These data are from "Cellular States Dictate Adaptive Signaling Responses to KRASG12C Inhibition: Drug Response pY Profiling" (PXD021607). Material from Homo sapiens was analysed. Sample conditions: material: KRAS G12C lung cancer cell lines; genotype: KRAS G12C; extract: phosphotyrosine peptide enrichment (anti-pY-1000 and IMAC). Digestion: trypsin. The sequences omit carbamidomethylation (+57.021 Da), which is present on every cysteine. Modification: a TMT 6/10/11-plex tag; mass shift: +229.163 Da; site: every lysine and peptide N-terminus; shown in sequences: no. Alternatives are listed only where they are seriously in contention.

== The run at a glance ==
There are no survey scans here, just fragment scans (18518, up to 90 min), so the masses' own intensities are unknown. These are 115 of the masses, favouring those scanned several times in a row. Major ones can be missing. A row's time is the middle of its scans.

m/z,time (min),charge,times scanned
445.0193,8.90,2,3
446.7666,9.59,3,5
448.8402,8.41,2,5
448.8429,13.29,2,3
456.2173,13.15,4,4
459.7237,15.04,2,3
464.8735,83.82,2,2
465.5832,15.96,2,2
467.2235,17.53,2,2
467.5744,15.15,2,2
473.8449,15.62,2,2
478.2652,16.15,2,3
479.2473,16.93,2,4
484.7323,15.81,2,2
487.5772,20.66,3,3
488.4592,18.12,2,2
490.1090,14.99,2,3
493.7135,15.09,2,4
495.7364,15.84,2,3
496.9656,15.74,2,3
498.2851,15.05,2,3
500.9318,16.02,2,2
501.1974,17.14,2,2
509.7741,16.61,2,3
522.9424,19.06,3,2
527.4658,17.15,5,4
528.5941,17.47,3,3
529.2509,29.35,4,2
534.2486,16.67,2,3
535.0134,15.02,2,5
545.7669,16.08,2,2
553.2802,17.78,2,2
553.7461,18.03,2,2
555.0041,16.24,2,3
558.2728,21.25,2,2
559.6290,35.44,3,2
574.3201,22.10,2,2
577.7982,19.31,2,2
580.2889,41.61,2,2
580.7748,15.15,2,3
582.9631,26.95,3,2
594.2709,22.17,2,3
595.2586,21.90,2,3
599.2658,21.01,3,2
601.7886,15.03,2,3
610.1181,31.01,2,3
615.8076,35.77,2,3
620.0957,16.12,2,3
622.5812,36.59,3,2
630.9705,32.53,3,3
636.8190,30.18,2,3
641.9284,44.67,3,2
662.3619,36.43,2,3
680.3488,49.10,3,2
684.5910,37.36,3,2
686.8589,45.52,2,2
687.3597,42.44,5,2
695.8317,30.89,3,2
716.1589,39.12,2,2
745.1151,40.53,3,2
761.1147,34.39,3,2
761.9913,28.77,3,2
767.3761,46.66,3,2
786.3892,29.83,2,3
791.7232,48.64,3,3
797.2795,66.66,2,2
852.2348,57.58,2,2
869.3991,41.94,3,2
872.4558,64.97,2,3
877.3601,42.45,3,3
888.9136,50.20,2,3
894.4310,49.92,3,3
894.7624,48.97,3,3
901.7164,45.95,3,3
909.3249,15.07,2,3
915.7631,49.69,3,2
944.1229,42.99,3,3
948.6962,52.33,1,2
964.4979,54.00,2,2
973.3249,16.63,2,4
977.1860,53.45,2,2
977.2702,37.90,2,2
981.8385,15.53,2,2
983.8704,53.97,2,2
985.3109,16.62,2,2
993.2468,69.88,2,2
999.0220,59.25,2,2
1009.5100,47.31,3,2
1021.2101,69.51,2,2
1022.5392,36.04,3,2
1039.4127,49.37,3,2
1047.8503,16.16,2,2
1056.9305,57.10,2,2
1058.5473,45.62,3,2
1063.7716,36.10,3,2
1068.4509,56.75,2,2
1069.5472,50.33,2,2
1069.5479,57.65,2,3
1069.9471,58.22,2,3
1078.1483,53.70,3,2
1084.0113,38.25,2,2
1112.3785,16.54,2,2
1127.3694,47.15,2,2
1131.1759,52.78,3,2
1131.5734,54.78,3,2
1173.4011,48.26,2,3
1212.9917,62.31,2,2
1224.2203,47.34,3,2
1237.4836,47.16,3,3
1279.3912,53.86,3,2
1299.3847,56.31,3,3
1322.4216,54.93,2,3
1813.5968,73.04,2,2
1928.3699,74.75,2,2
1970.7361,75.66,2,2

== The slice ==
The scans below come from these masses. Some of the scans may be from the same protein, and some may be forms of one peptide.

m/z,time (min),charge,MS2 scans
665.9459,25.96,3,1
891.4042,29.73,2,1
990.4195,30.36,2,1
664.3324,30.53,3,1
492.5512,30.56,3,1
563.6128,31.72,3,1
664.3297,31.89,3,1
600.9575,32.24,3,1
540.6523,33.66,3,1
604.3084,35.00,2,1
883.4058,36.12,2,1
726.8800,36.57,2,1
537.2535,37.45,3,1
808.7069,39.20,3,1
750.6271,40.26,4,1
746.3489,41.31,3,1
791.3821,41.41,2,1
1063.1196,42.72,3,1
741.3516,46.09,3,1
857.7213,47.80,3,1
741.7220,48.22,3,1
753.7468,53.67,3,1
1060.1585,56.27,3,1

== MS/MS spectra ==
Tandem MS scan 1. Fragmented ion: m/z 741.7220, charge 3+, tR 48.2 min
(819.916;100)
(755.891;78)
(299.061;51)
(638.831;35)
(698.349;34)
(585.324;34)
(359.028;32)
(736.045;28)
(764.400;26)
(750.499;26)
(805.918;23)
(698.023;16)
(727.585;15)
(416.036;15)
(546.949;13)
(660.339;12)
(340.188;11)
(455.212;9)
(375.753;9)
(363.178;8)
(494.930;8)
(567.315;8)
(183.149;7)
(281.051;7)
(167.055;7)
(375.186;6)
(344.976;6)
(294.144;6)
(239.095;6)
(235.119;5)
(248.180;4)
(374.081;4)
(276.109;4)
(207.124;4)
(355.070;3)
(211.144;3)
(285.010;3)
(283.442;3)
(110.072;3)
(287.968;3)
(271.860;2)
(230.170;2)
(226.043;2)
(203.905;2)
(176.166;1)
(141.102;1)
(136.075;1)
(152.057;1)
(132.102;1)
Candidate: KYPY[+79.9663]WPHQPIENL
Match probability: 85%
Other candidates: something unlisted, 15%
From: ATP synthase peripheral stalk subunit d, mitochondrial (ATP5PD, O75947)
Explained peaks: 819.916 = b8++, 755.891 = b7++, 638.831 = b5++, 585.324 = y5, 736.045 = p-NH3+++, 750.499 = b2, 340.188 = internal PIE, 375.753 = b2++, 363.178 = internal PHQ, 567.315 = y5-H2O, 183.149 = internal PI-CO, 375.186 = y3, 235.119 = internal PH, 207.124 = internal PH-CO, 211.144 = internal PI, 110.072 = imm. H, 230.170 = intact tag, 136.075 = imm. Y, 132.102 = y1

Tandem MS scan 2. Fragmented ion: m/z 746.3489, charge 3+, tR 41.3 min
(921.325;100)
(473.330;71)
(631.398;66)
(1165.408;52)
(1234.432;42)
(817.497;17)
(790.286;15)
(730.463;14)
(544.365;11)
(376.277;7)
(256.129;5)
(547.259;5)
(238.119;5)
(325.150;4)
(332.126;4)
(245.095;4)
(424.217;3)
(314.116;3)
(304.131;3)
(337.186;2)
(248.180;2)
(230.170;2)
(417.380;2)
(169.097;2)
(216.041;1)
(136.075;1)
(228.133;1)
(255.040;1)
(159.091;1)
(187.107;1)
Candidate: SDDY[+79.9663]MPM[+15.9949]SPASVSAPK
Match probability: 95%
From: Insulin receptor substrate 2 (IRS2, Q9Y4H2)
Explained peaks: 921.325 = b5, 473.330 = y2, 631.398 = y4, 1165.408 = b7, 1234.432 = b8-H2O, 817.497 = y6, 790.286 = b4, 730.463 = y5, 544.365 = y3, 376.277 = y1, 256.129 = internal SPA, 547.259 = b3, 238.119 = internal SPA-H2O, 332.126 = internal PM[+15.9949]S, 245.095 = internal PM[+15.9949], 314.116 = internal PM[+15.9949]S-H2O, 230.170 = intact tag, 169.097 = internal PA, 216.041 = imm. Y(ph), 136.075 = imm. Y, 187.107 = internal SV

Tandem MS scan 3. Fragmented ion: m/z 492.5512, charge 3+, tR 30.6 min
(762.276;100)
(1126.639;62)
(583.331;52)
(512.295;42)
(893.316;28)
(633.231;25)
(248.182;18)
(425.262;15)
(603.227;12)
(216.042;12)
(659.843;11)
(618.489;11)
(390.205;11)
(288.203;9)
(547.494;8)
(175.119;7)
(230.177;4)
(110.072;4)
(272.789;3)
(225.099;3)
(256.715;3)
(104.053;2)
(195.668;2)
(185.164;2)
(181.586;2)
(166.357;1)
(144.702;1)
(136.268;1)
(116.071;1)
Candidate: CY[+79.9663]EMASHLR
Match probability: 99%
From: Profilin-1 (PFN1, P07737)
Explained peaks: 762.276 = b3, 583.331 = y5, 512.295 = y4, 893.316 = b4, 633.231 = b2, 425.262 = y3, 216.042 = imm. Y(ph), 390.205 = b1, 288.203 = y2, 175.119 = y1, 110.072 = imm. H, 225.099 = internal SH, 104.053 = imm. M

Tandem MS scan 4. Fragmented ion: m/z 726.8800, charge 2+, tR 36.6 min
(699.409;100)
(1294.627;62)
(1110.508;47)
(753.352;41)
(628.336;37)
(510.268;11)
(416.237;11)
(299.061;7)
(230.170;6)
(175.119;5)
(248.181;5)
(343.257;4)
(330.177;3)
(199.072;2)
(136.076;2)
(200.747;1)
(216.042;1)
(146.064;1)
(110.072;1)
Candidate: LIEDNEYTAR
Match probability: 75%
Other candidates: something unlisted, 25%
From: Tyrosine-protein kinase Yes (YES1, P07947) (or a close relative), if the peptide is right
Explained peaks: 1110.508 = y9, 753.352 = y6, 510.268 = y4, 230.170 = intact tag, 175.119 = y1, 343.257 = b1, 330.177 = y3-NH3, 136.076 = imm. Y

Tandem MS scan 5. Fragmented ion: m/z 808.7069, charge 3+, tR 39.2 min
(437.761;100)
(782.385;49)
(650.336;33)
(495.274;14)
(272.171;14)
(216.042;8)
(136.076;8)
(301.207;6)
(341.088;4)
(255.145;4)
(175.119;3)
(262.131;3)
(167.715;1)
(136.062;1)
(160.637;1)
Candidate: AYADSY[+79.9663]YYEDGGMKPR
Match probability: 35%
Other candidates: AYADSYY[+79.9663]YEDGGMKPR, 30%; AYADSYYY[+79.9663]EDGGMKPR, 20%; AYADS[+79.9663]YYYEDGGMKPR, 5%
The site of the modification is ambiguous.
From: Coiled-coil domain-containing protein 50 (CCDC50, Q8IVM0)
Explained peaks for the first candidate: 437.761 = y6++, 650.336 = b4, 495.274 = y7++, 272.171 = y2, 216.042 = imm. Y(ph), 136.076 = imm. Y, 301.207 = b1, 255.145 = y2-NH3, 175.119 = y1

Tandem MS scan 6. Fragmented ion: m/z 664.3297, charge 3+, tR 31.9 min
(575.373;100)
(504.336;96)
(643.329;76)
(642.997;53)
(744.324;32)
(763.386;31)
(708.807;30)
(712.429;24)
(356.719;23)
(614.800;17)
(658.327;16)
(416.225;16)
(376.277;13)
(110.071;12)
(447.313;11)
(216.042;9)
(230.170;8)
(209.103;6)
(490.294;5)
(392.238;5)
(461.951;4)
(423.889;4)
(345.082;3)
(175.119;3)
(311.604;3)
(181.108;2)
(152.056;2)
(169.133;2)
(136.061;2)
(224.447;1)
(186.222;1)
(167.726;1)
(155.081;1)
Candidate: LM[+15.9949]TGDTY[+79.9663]TAHAGAK
Match probability: 98%
From: Tyrosine-protein kinase ABL1 (ABL1, P00519) (or a close relative)
Explained peaks: 575.373 = y4, 504.336 = y3, 643.329 = p-CH4SO+++ isotope, 642.997 = p-CH4SO+++, 744.324 = b11++, 763.386 = b5, 708.807 = b10++, 712.429 = y5, 356.719 = y5++, 614.800 = y9++, 658.327 = p-H2O+++, 376.277 = y1, 110.071 = imm. H, 447.313 = y2, 216.042 = imm. Y(ph), 230.170 = intact tag, 209.103 = internal AH, 490.294 = b2, 392.238 = y6++, 345.082 = internal TY[+79.9663], 181.108 = internal AH-CO

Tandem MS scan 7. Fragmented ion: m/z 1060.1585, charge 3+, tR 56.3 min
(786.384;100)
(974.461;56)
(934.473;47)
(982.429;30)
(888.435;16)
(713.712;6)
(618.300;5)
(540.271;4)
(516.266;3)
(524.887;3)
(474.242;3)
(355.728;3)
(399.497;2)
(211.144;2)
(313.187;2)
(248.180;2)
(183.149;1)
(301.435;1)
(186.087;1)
Candidate: VDLFDDPCY[+79.9663]INTQALQSTPGSAGNQR isolated at M+2
Match probability: 40%
Other candidates: VDLFDDPCYINT[+79.9663]QALQSTPGSAGNQR isolated at M+2, 5%; VDLFDDPCY[+79.9663]IN[+0.9840]TQALQSTPGSAGNQR isolated at M+1, 5%; something unlisted, 50%
From: SHC-transforming protein 4 (SHC4, Q6S5L8), if the peptide is right
Explained peaks for the first candidate: 786.384 = y8, 974.461 = y10, 934.473 = b6, 474.242 = y4, 313.187 = internal QAL

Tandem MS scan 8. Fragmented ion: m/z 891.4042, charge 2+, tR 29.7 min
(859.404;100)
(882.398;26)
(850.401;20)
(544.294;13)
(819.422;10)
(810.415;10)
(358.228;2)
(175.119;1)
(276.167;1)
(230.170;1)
Candidate: QADSEM[+15.9949]TGY[+79.9663]VVTR
Match probability: 70%
Other candidates: QADS[+79.9663]EM[+15.9949]TGYVVTR, 10%; QADSEM[+15.9949]T[+79.9663]GYVVTR, 5%
The site of the modification is ambiguous.
From: Mitogen-activated protein kinase 12 (MAPK12, P53778)
Explained peaks for the first candidate: 859.404 = p-CH4SO++, 882.398 = p-H2O++, 544.294 = b3, 358.228 = b1, 175.119 = y1, 276.167 = y2, 230.170 = intact tag

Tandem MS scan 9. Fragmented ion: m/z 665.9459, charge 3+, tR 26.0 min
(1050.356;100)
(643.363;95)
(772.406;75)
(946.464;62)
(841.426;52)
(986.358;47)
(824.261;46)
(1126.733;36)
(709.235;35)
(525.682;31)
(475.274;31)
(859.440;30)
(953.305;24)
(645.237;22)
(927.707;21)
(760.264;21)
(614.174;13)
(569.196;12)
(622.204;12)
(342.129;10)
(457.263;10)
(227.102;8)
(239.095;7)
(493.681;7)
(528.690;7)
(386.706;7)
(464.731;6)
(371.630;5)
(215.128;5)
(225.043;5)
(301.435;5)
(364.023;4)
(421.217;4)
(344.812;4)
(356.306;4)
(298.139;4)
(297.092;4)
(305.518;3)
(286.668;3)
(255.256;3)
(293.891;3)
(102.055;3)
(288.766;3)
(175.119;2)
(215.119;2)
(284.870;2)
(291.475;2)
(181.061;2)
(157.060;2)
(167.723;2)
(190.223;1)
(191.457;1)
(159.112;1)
Candidate: ASSPAESSPEDSGY[+79.9663]M[+15.9949]R
Match probability: 99%
From: Insulin receptor substrate 2 (IRS2, Q9Y4H2)
Explained peaks: 1050.356 = y8, 643.363 = b5, 772.406 = b6, 946.464 = b8, 841.426 = b7-H2O, 986.358 = y8-CH4SO, 824.261 = y6, 709.235 = y5, 525.682 = y8++, 475.274 = b3, 859.440 = b7, 953.305 = y7, 645.237 = y5-CH4SO, 760.264 = y6-CH4SO, 569.196 = y9++, 622.204 = y4, 342.129 = internal PED, 457.263 = b3-H2O, 227.102 = internal PE, 493.681 = y8-CH4SO++, 298.139 = internal PAE, 102.055 = imm. E, 175.119 = y1

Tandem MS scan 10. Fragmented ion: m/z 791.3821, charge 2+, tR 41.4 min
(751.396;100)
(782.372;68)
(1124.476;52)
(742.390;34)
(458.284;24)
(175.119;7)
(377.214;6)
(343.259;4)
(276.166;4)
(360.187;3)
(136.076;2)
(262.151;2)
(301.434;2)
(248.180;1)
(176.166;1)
Candidate: LDNGGY[+79.9663]YITTR
Match probability: 65%
Other candidates: LDNGGYY[+79.9663]ITTR, 25%
The site of the modification is ambiguous.
From: Tyrosine-protein kinase Yes (YES1, P07947) (or a close relative)
Explained peaks for the first candidate: 782.372 = p-H2O++, 1124.476 = y9, 742.390 = p-H3PO4++, 458.284 = b2, 175.119 = y1, 377.214 = y3, 276.166 = y2, 360.187 = y3-NH3, 136.076 = imm. Y

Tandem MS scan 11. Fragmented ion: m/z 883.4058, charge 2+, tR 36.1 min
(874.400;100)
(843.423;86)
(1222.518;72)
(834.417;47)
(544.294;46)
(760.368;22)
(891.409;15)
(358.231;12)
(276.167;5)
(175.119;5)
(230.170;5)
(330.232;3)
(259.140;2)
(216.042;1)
Candidate: QADSEMTGY[+79.9663]VVTR
Match probability: 98%
From: Mitogen-activated protein kinase 12 (MAPK12, P53778)
Explained peaks: 874.400 = p-H2O++, 1222.518 = y10, 834.417 = p-H3PO4++, 544.294 = b3, 760.368 = b5, 891.409 = b6, 358.231 = b1, 276.167 = y2, 175.119 = y1, 230.170 = intact tag, 330.232 = a1, 259.140 = y2-NH3, 216.042 = imm. Y(ph)

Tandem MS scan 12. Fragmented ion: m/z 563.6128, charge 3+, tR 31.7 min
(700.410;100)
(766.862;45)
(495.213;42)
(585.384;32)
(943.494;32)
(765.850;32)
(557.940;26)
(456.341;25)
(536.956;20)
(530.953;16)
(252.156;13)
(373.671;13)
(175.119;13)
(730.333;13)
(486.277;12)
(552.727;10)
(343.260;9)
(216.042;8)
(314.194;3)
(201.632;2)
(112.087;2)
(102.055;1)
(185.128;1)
Candidate: not identified

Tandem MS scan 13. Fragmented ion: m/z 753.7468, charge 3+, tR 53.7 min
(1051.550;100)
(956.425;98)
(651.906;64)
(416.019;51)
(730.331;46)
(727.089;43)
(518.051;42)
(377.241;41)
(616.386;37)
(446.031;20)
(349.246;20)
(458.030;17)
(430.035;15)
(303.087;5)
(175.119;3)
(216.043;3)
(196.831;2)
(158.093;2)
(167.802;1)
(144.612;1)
Candidate: FPIKWTAPEAALY[+79.9663]GR isolated at M+1
Match probability: 85%
Other candidates: something unlisted, 15%
From: Tyrosine-protein kinase Yes (YES1, P07947) (or a close relative)
Explained peaks: 956.425 = y8, 651.906 = b7++, 730.331 = y6, 377.241 = b1, 616.386 = b6++, 349.246 = a1, 175.119 = y1, 216.043 = imm. Y(ph), 158.093 = y1-NH3

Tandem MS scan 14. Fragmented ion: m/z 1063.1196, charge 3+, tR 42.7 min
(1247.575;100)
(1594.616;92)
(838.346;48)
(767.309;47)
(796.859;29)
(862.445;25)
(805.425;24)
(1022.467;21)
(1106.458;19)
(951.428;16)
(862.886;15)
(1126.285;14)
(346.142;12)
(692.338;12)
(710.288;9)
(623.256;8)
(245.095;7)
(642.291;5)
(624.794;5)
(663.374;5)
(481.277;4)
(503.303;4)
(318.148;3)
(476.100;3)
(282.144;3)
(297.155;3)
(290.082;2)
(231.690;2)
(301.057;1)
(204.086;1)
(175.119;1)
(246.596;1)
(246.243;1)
Candidate: SSSSNLGADDGY[+79.9663]MPM[+15.9949]TPGAALAGSGSGSCR isolated at M+1
Match probability: 85%
Other candidates: something unlisted, 15%
From: Insulin receptor substrate 2 (IRS2, Q9Y4H2)
Explained peaks: 1247.575 = y14, 1594.616 = b13, 838.346 = y9, 767.309 = y8, 796.859 = y17++, 862.445 = b7, 805.425 = b6, 1022.467 = y11, 951.428 = y10, 346.142 = internal PM[+15.9949]T, 692.338 = b5, 710.288 = y7, 623.256 = y6, 245.095 = internal PM[+15.9949], 481.277 = internal PGAALA, 297.155 = internal PGAA, 301.057 = internal GY[+79.9663], 175.119 = y1

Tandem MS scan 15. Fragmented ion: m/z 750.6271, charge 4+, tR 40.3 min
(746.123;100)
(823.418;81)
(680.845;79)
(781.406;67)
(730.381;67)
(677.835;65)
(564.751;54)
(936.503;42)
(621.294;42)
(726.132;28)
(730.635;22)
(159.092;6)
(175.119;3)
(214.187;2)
Candidate: ARPSEY[+79.9663]DLLWVPGRGPDGNAHNLR
Match probability: 85%
Other candidates: ARPS[+79.9663]EYDLLWVPGRGPDGNAHNLR, 5%
The site of the modification is ambiguous.
From: Partitioning defective 3 homolog B (PARD3B, Q8TEW8)
Explained peaks for the first candidate: 746.123 = p-H2O++++, 823.418 = y15++, 680.845 = y13++, 781.406 = y7, 730.381 = y14++, 677.835 = b9++, 564.751 = b7++, 936.503 = y17++, 621.294 = b8++, 726.132 = p-H3PO4++++, 159.092 = imm. W, 175.119 = y1

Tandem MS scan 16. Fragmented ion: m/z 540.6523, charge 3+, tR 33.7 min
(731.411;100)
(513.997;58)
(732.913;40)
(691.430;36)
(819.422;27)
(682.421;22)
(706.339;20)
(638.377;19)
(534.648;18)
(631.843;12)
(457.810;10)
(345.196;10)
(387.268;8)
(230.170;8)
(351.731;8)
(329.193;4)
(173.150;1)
Candidate: DKVIY[+79.9663]SK
Match probability: 75%
Other candidates: something unlisted, 25%
From: SNW domain-containing protein 1 (SNW1, Q13573), if the peptide is right
Explained peaks: 819.422 = y4, 706.339 = y3, 638.377 = y6++, 534.648 = p-H2O+++, 457.810 = b4++, 345.196 = b1, 230.170 = intact tag, 351.731 = b2++

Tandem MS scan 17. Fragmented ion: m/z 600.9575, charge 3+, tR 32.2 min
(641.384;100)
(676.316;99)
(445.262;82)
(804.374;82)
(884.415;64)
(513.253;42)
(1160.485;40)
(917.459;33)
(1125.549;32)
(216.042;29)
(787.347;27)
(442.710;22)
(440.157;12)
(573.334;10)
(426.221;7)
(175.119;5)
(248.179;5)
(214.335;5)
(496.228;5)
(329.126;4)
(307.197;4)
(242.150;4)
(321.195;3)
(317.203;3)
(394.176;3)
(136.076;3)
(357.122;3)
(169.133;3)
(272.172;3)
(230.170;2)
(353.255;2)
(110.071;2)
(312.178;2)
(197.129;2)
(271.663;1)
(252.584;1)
Candidate: SQPVY[+79.9663]IQYSNHR
Match probability: 90%
From: Polypyrimidine tract-binding protein 3 (PTBP3, O95758)
Explained peaks: 641.384 = b4, 676.316 = y5, 445.262 = b2, 804.374 = y6, 884.415 = b5, 513.253 = y4, 1160.485 = y8, 917.459 = y7, 1125.549 = b7, 216.042 = imm. Y(ph), 787.347 = y6-NH3, 440.157 = internal PVY[+79.9663], 426.221 = y3, 175.119 = y1, 496.228 = y4-NH3, 329.126 = internal Y[+79.9663]I-CO, 242.150 = internal IQ, 317.203 = b1, 394.176 = y6-NH3++, 136.076 = imm. Y, 357.122 = internal Y[+79.9663]I, 169.133 = internal PV-CO, 230.170 = intact tag, 110.071 = imm. H, 312.178 = y2, 197.129 = internal PV

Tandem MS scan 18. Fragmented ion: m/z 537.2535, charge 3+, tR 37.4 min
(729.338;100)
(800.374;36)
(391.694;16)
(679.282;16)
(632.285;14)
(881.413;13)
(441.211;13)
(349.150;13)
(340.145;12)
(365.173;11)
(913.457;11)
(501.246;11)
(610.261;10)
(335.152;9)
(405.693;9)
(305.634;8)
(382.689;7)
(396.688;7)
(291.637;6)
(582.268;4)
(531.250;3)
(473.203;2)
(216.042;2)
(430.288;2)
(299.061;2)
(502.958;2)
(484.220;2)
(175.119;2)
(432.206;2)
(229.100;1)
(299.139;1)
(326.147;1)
Candidate: Y[+79.9663]HSLAPMYYR
Match probability: 99%
From: Ras-related protein Rab-5A (RAB5A, P20339) (or a close relative)
Explained peaks: 729.338 = y5, 800.374 = y6, 679.282 = b3-H2O, 632.285 = y4, 881.413 = b5, 441.211 = b5++, 349.150 = b3++, 340.145 = b3-H2O++, 365.173 = y5++, 913.457 = y7, 501.246 = y3, 610.261 = b2, 405.693 = b4++, 305.634 = b2++, 396.688 = b4-H2O++, 582.268 = a2, 531.250 = p-H2O+++, 473.203 = b1, 216.042 = imm. Y(ph), 484.220 = y3-NH3, 175.119 = y1, 432.206 = b5-H2O++, 229.100 = internal PM

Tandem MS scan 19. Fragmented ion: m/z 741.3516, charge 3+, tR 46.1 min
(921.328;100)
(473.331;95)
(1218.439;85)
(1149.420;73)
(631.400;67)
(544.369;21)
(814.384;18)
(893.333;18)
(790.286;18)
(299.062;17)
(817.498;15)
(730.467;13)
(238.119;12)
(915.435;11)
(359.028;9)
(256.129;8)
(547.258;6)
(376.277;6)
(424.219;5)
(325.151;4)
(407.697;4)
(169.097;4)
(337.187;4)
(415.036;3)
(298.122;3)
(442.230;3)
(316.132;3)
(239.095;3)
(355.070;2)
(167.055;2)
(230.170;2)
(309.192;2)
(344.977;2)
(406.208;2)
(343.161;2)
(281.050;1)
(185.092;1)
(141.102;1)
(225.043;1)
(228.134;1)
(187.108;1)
Candidate: SDDY[+79.9663]MPMSPASVSAPK isolated at M+1
Match probability: 99%
From: Insulin receptor substrate 2 (IRS2, Q9Y4H2)
Explained peaks: 921.328 = b5, 473.331 = y2, 1218.439 = b8-H2O, 1149.420 = b7, 631.400 = y4, 544.369 = y3, 893.333 = a5, 790.286 = b4, 817.498 = y6, 730.467 = y5, 238.119 = internal SPA-H2O, 256.129 = internal SPA, 547.258 = b3, 376.277 = y1, 169.097 = internal PA, 298.122 = internal PMS-H2O, 442.230 = internal PASVS, 316.132 = internal PMS, 230.170 = intact tag, 343.161 = internal SPAS, 185.092 = internal SP, 141.102 = internal PA-CO, 187.108 = internal SV

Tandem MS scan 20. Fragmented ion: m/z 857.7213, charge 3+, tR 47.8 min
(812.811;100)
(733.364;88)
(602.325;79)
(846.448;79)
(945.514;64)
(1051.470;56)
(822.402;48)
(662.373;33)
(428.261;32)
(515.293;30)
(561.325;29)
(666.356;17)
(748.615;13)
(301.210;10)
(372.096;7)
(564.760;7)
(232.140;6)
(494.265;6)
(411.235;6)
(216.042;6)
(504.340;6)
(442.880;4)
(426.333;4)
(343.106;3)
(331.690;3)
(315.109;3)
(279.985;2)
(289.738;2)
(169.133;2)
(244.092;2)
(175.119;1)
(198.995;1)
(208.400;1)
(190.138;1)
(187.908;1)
Candidate: APYTCGGDSDQY[+79.9663]VLMSSPVGR isolated at M+2
Match probability: 90%
Other candidates: APYTCGGDS[+79.9663]DQYVLMSSPVGR isolated at M+2, 5%
The site of the modification is ambiguous.
From: Insulin receptor substrate 2 (IRS2, Q9Y4H2)
Explained peaks for the first candidate: 733.364 = y7, 602.325 = y6, 846.448 = y8, 945.514 = y9, 1051.470 = b8, 822.402 = b5, 662.373 = b4, 428.261 = y4, 515.293 = y5, 561.325 = b3, 301.210 = b1, 372.096 = internal QY[+79.9663], 232.140 = y2, 411.235 = y4-NH3, 216.042 = imm. Y(ph), 343.106 = internal Y[+79.9663]V, 315.109 = internal Y[+79.9663]V-CO, 244.092 = internal DQ, 175.119 = y1

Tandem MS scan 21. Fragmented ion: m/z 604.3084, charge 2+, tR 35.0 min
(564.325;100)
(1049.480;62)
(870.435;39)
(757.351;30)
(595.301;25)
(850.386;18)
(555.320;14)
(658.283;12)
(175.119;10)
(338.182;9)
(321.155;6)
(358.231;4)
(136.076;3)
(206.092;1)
Candidate: QGY[+79.9663]VIYR
Match probability: 99%
From: Large ribosomal subunit protein eL15 (RPL15, P61313)
Explained peaks: 870.435 = b5, 757.351 = b4, 595.301 = p-H2O++, 850.386 = y6, 555.320 = p-H3PO4++, 658.283 = b3, 175.119 = y1, 338.182 = y2, 321.155 = y2-NH3, 358.231 = b1, 136.076 = imm. Y

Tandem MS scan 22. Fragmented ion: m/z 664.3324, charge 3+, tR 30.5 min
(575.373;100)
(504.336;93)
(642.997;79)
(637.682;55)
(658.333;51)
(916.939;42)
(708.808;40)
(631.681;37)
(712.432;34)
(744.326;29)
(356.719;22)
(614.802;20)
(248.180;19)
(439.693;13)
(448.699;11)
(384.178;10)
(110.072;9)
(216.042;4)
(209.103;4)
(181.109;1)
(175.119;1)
Same precursor as scan 6. Recurring here: scan 6's b10++, b11++, y3, y4, y5, y5++ and y9++.
Candidate: LM[+15.9949]TGDTY[+79.9663]TAHAGAK
Match probability: 85%
Other candidates: something unlisted, 15%
From: Tyrosine-protein kinase ABL1 (ABL1, P00519) (or a close relative)
Explained peaks: 575.373 = y4, 504.336 = y3, 642.997 = p-CH4SO+++, 658.333 = p-H2O+++, 708.808 = b10++, 712.432 = y5, 744.326 = b11++, 356.719 = y5++, 614.802 = y9++, 110.072 = imm. H, 216.042 = imm. Y(ph), 209.103 = internal AH, 181.109 = internal AH-CO

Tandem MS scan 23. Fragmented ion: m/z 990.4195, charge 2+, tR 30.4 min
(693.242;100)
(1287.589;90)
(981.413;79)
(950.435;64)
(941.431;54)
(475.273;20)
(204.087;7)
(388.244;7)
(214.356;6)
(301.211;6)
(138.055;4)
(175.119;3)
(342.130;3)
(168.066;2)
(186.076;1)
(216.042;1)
Relative to scan 9, the neutral mass is about 15.99 Da lighter. Recurring here: scan 9's b3 and y1. Shifted by that mass: scan 9's y5 to 693.242.
Candidate: ASSPAESSPEDSGY[+79.9663]MR
Match probability: 90%
From: Insulin receptor substrate 2 (IRS2, Q9Y4H2)
Explained peaks: 693.242 = y5, 1287.589 = b11, 981.413 = p-H2O++, 941.431 = p-H3PO4++, 475.273 = b3, 388.244 = b2, 301.211 = b1, 175.119 = y1, 342.130 = internal PED, 216.042 = imm. Y(ph)

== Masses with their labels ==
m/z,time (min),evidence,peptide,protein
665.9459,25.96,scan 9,ASSPAESSPEDSGY[+79.9663]M[+15.9949]R,IRS2
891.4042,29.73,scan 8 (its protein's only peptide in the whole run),QADSEM[+15.9949]TGY[+79.9663]VVTR (site uncertain),MAPK12 (rests on one peptide)
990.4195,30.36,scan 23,ASSPAESSPEDSGY[+79.9663]MR,IRS2
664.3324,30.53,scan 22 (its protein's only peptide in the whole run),LM[+15.9949]TGDTY[+79.9663]TAHAGAK,ABL1 (or a close relative) (rests on one peptide)
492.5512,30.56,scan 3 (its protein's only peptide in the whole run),CY[+79.9663]EMASHLR,PFN1 (rests on one peptide)
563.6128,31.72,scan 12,unassigned,-
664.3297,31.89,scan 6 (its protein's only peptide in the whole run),LM[+15.9949]TGDTY[+79.9663]TAHAGAK,ABL1 (or a close relative) (rests on one peptide)
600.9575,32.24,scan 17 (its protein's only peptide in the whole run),SQPVY[+79.9663]IQYSNHR,PTBP3 (rests on one peptide)
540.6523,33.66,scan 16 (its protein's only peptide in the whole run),DKVIY[+79.9663]SK (uncertain),"SNW1, if the peptide is right (rests on one peptide)"
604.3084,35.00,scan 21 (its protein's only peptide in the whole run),QGY[+79.9663]VIYR,RPL15 (rests on one peptide)
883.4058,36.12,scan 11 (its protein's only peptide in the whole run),QADSEMTGY[+79.9663]VVTR,MAPK12 (rests on one peptide)
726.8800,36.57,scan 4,LIEDNEYTAR (uncertain),"YES1 (or a close relative), if the peptide is right"
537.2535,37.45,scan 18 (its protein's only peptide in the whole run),Y[+79.9663]HSLAPMYYR,RAB5A (or a close relative) (rests on one peptide)
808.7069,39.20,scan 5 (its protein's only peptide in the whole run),AYADSY[+79.9663]YYEDGGMKPR (site uncertain),CCDC50 (rests on one peptide)
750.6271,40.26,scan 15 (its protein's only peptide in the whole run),ARPSEY[+79.9663]DLLWVPGRGPDGNAHNLR (site uncertain),PARD3B (rests on one peptide)
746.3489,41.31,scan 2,SDDY[+79.9663]MPM[+15.9949]SPASVSAPK,IRS2
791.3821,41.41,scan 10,LDNGGY[+79.9663]YITTR (site uncertain),YES1 (or a close relative)
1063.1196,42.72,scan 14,SSSSNLGADDGY[+79.9663]MPM[+15.9949]TPGAALAGSGSGSCR isolated at M+1,IRS2
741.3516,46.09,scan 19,SDDY[+79.9663]MPMSPASVSAPK isolated at M+1,IRS2
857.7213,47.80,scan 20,APYTCGGDSDQY[+79.9663]VLMSSPVGR isolated at M+2 (site uncertain),IRS2
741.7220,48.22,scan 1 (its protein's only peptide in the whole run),KYPY[+79.9663]WPHQPIENL,ATP5PD (rests on one peptide)
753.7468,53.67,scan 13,FPIKWTAPEAALY[+79.9663]GR isolated at M+1,YES1 (or a close relative)
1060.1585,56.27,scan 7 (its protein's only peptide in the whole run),VDLFDDPCY[+79.9663]INTQALQSTPGSAGNQR isolated at M+2 (only a guess),"SHC4, if the peptide is right (rests on one peptide)"

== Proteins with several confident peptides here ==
- Scans 2, 9, 14, 19, 20 and 23: 4 peptides of Insulin receptor substrate 2 (IRS2, Q9Y4H2). These scans cover residues 642-687, 729-744 and 812-832 of its 1338 residues.
- Scans 10 and 13: 2 peptides of Tyrosine-protein kinase Yes (YES1, P07947). These scans cover residues 217-227 and 434-448 of its 543 residues. Each could also come from a close relative. Scan 4 may belong here too.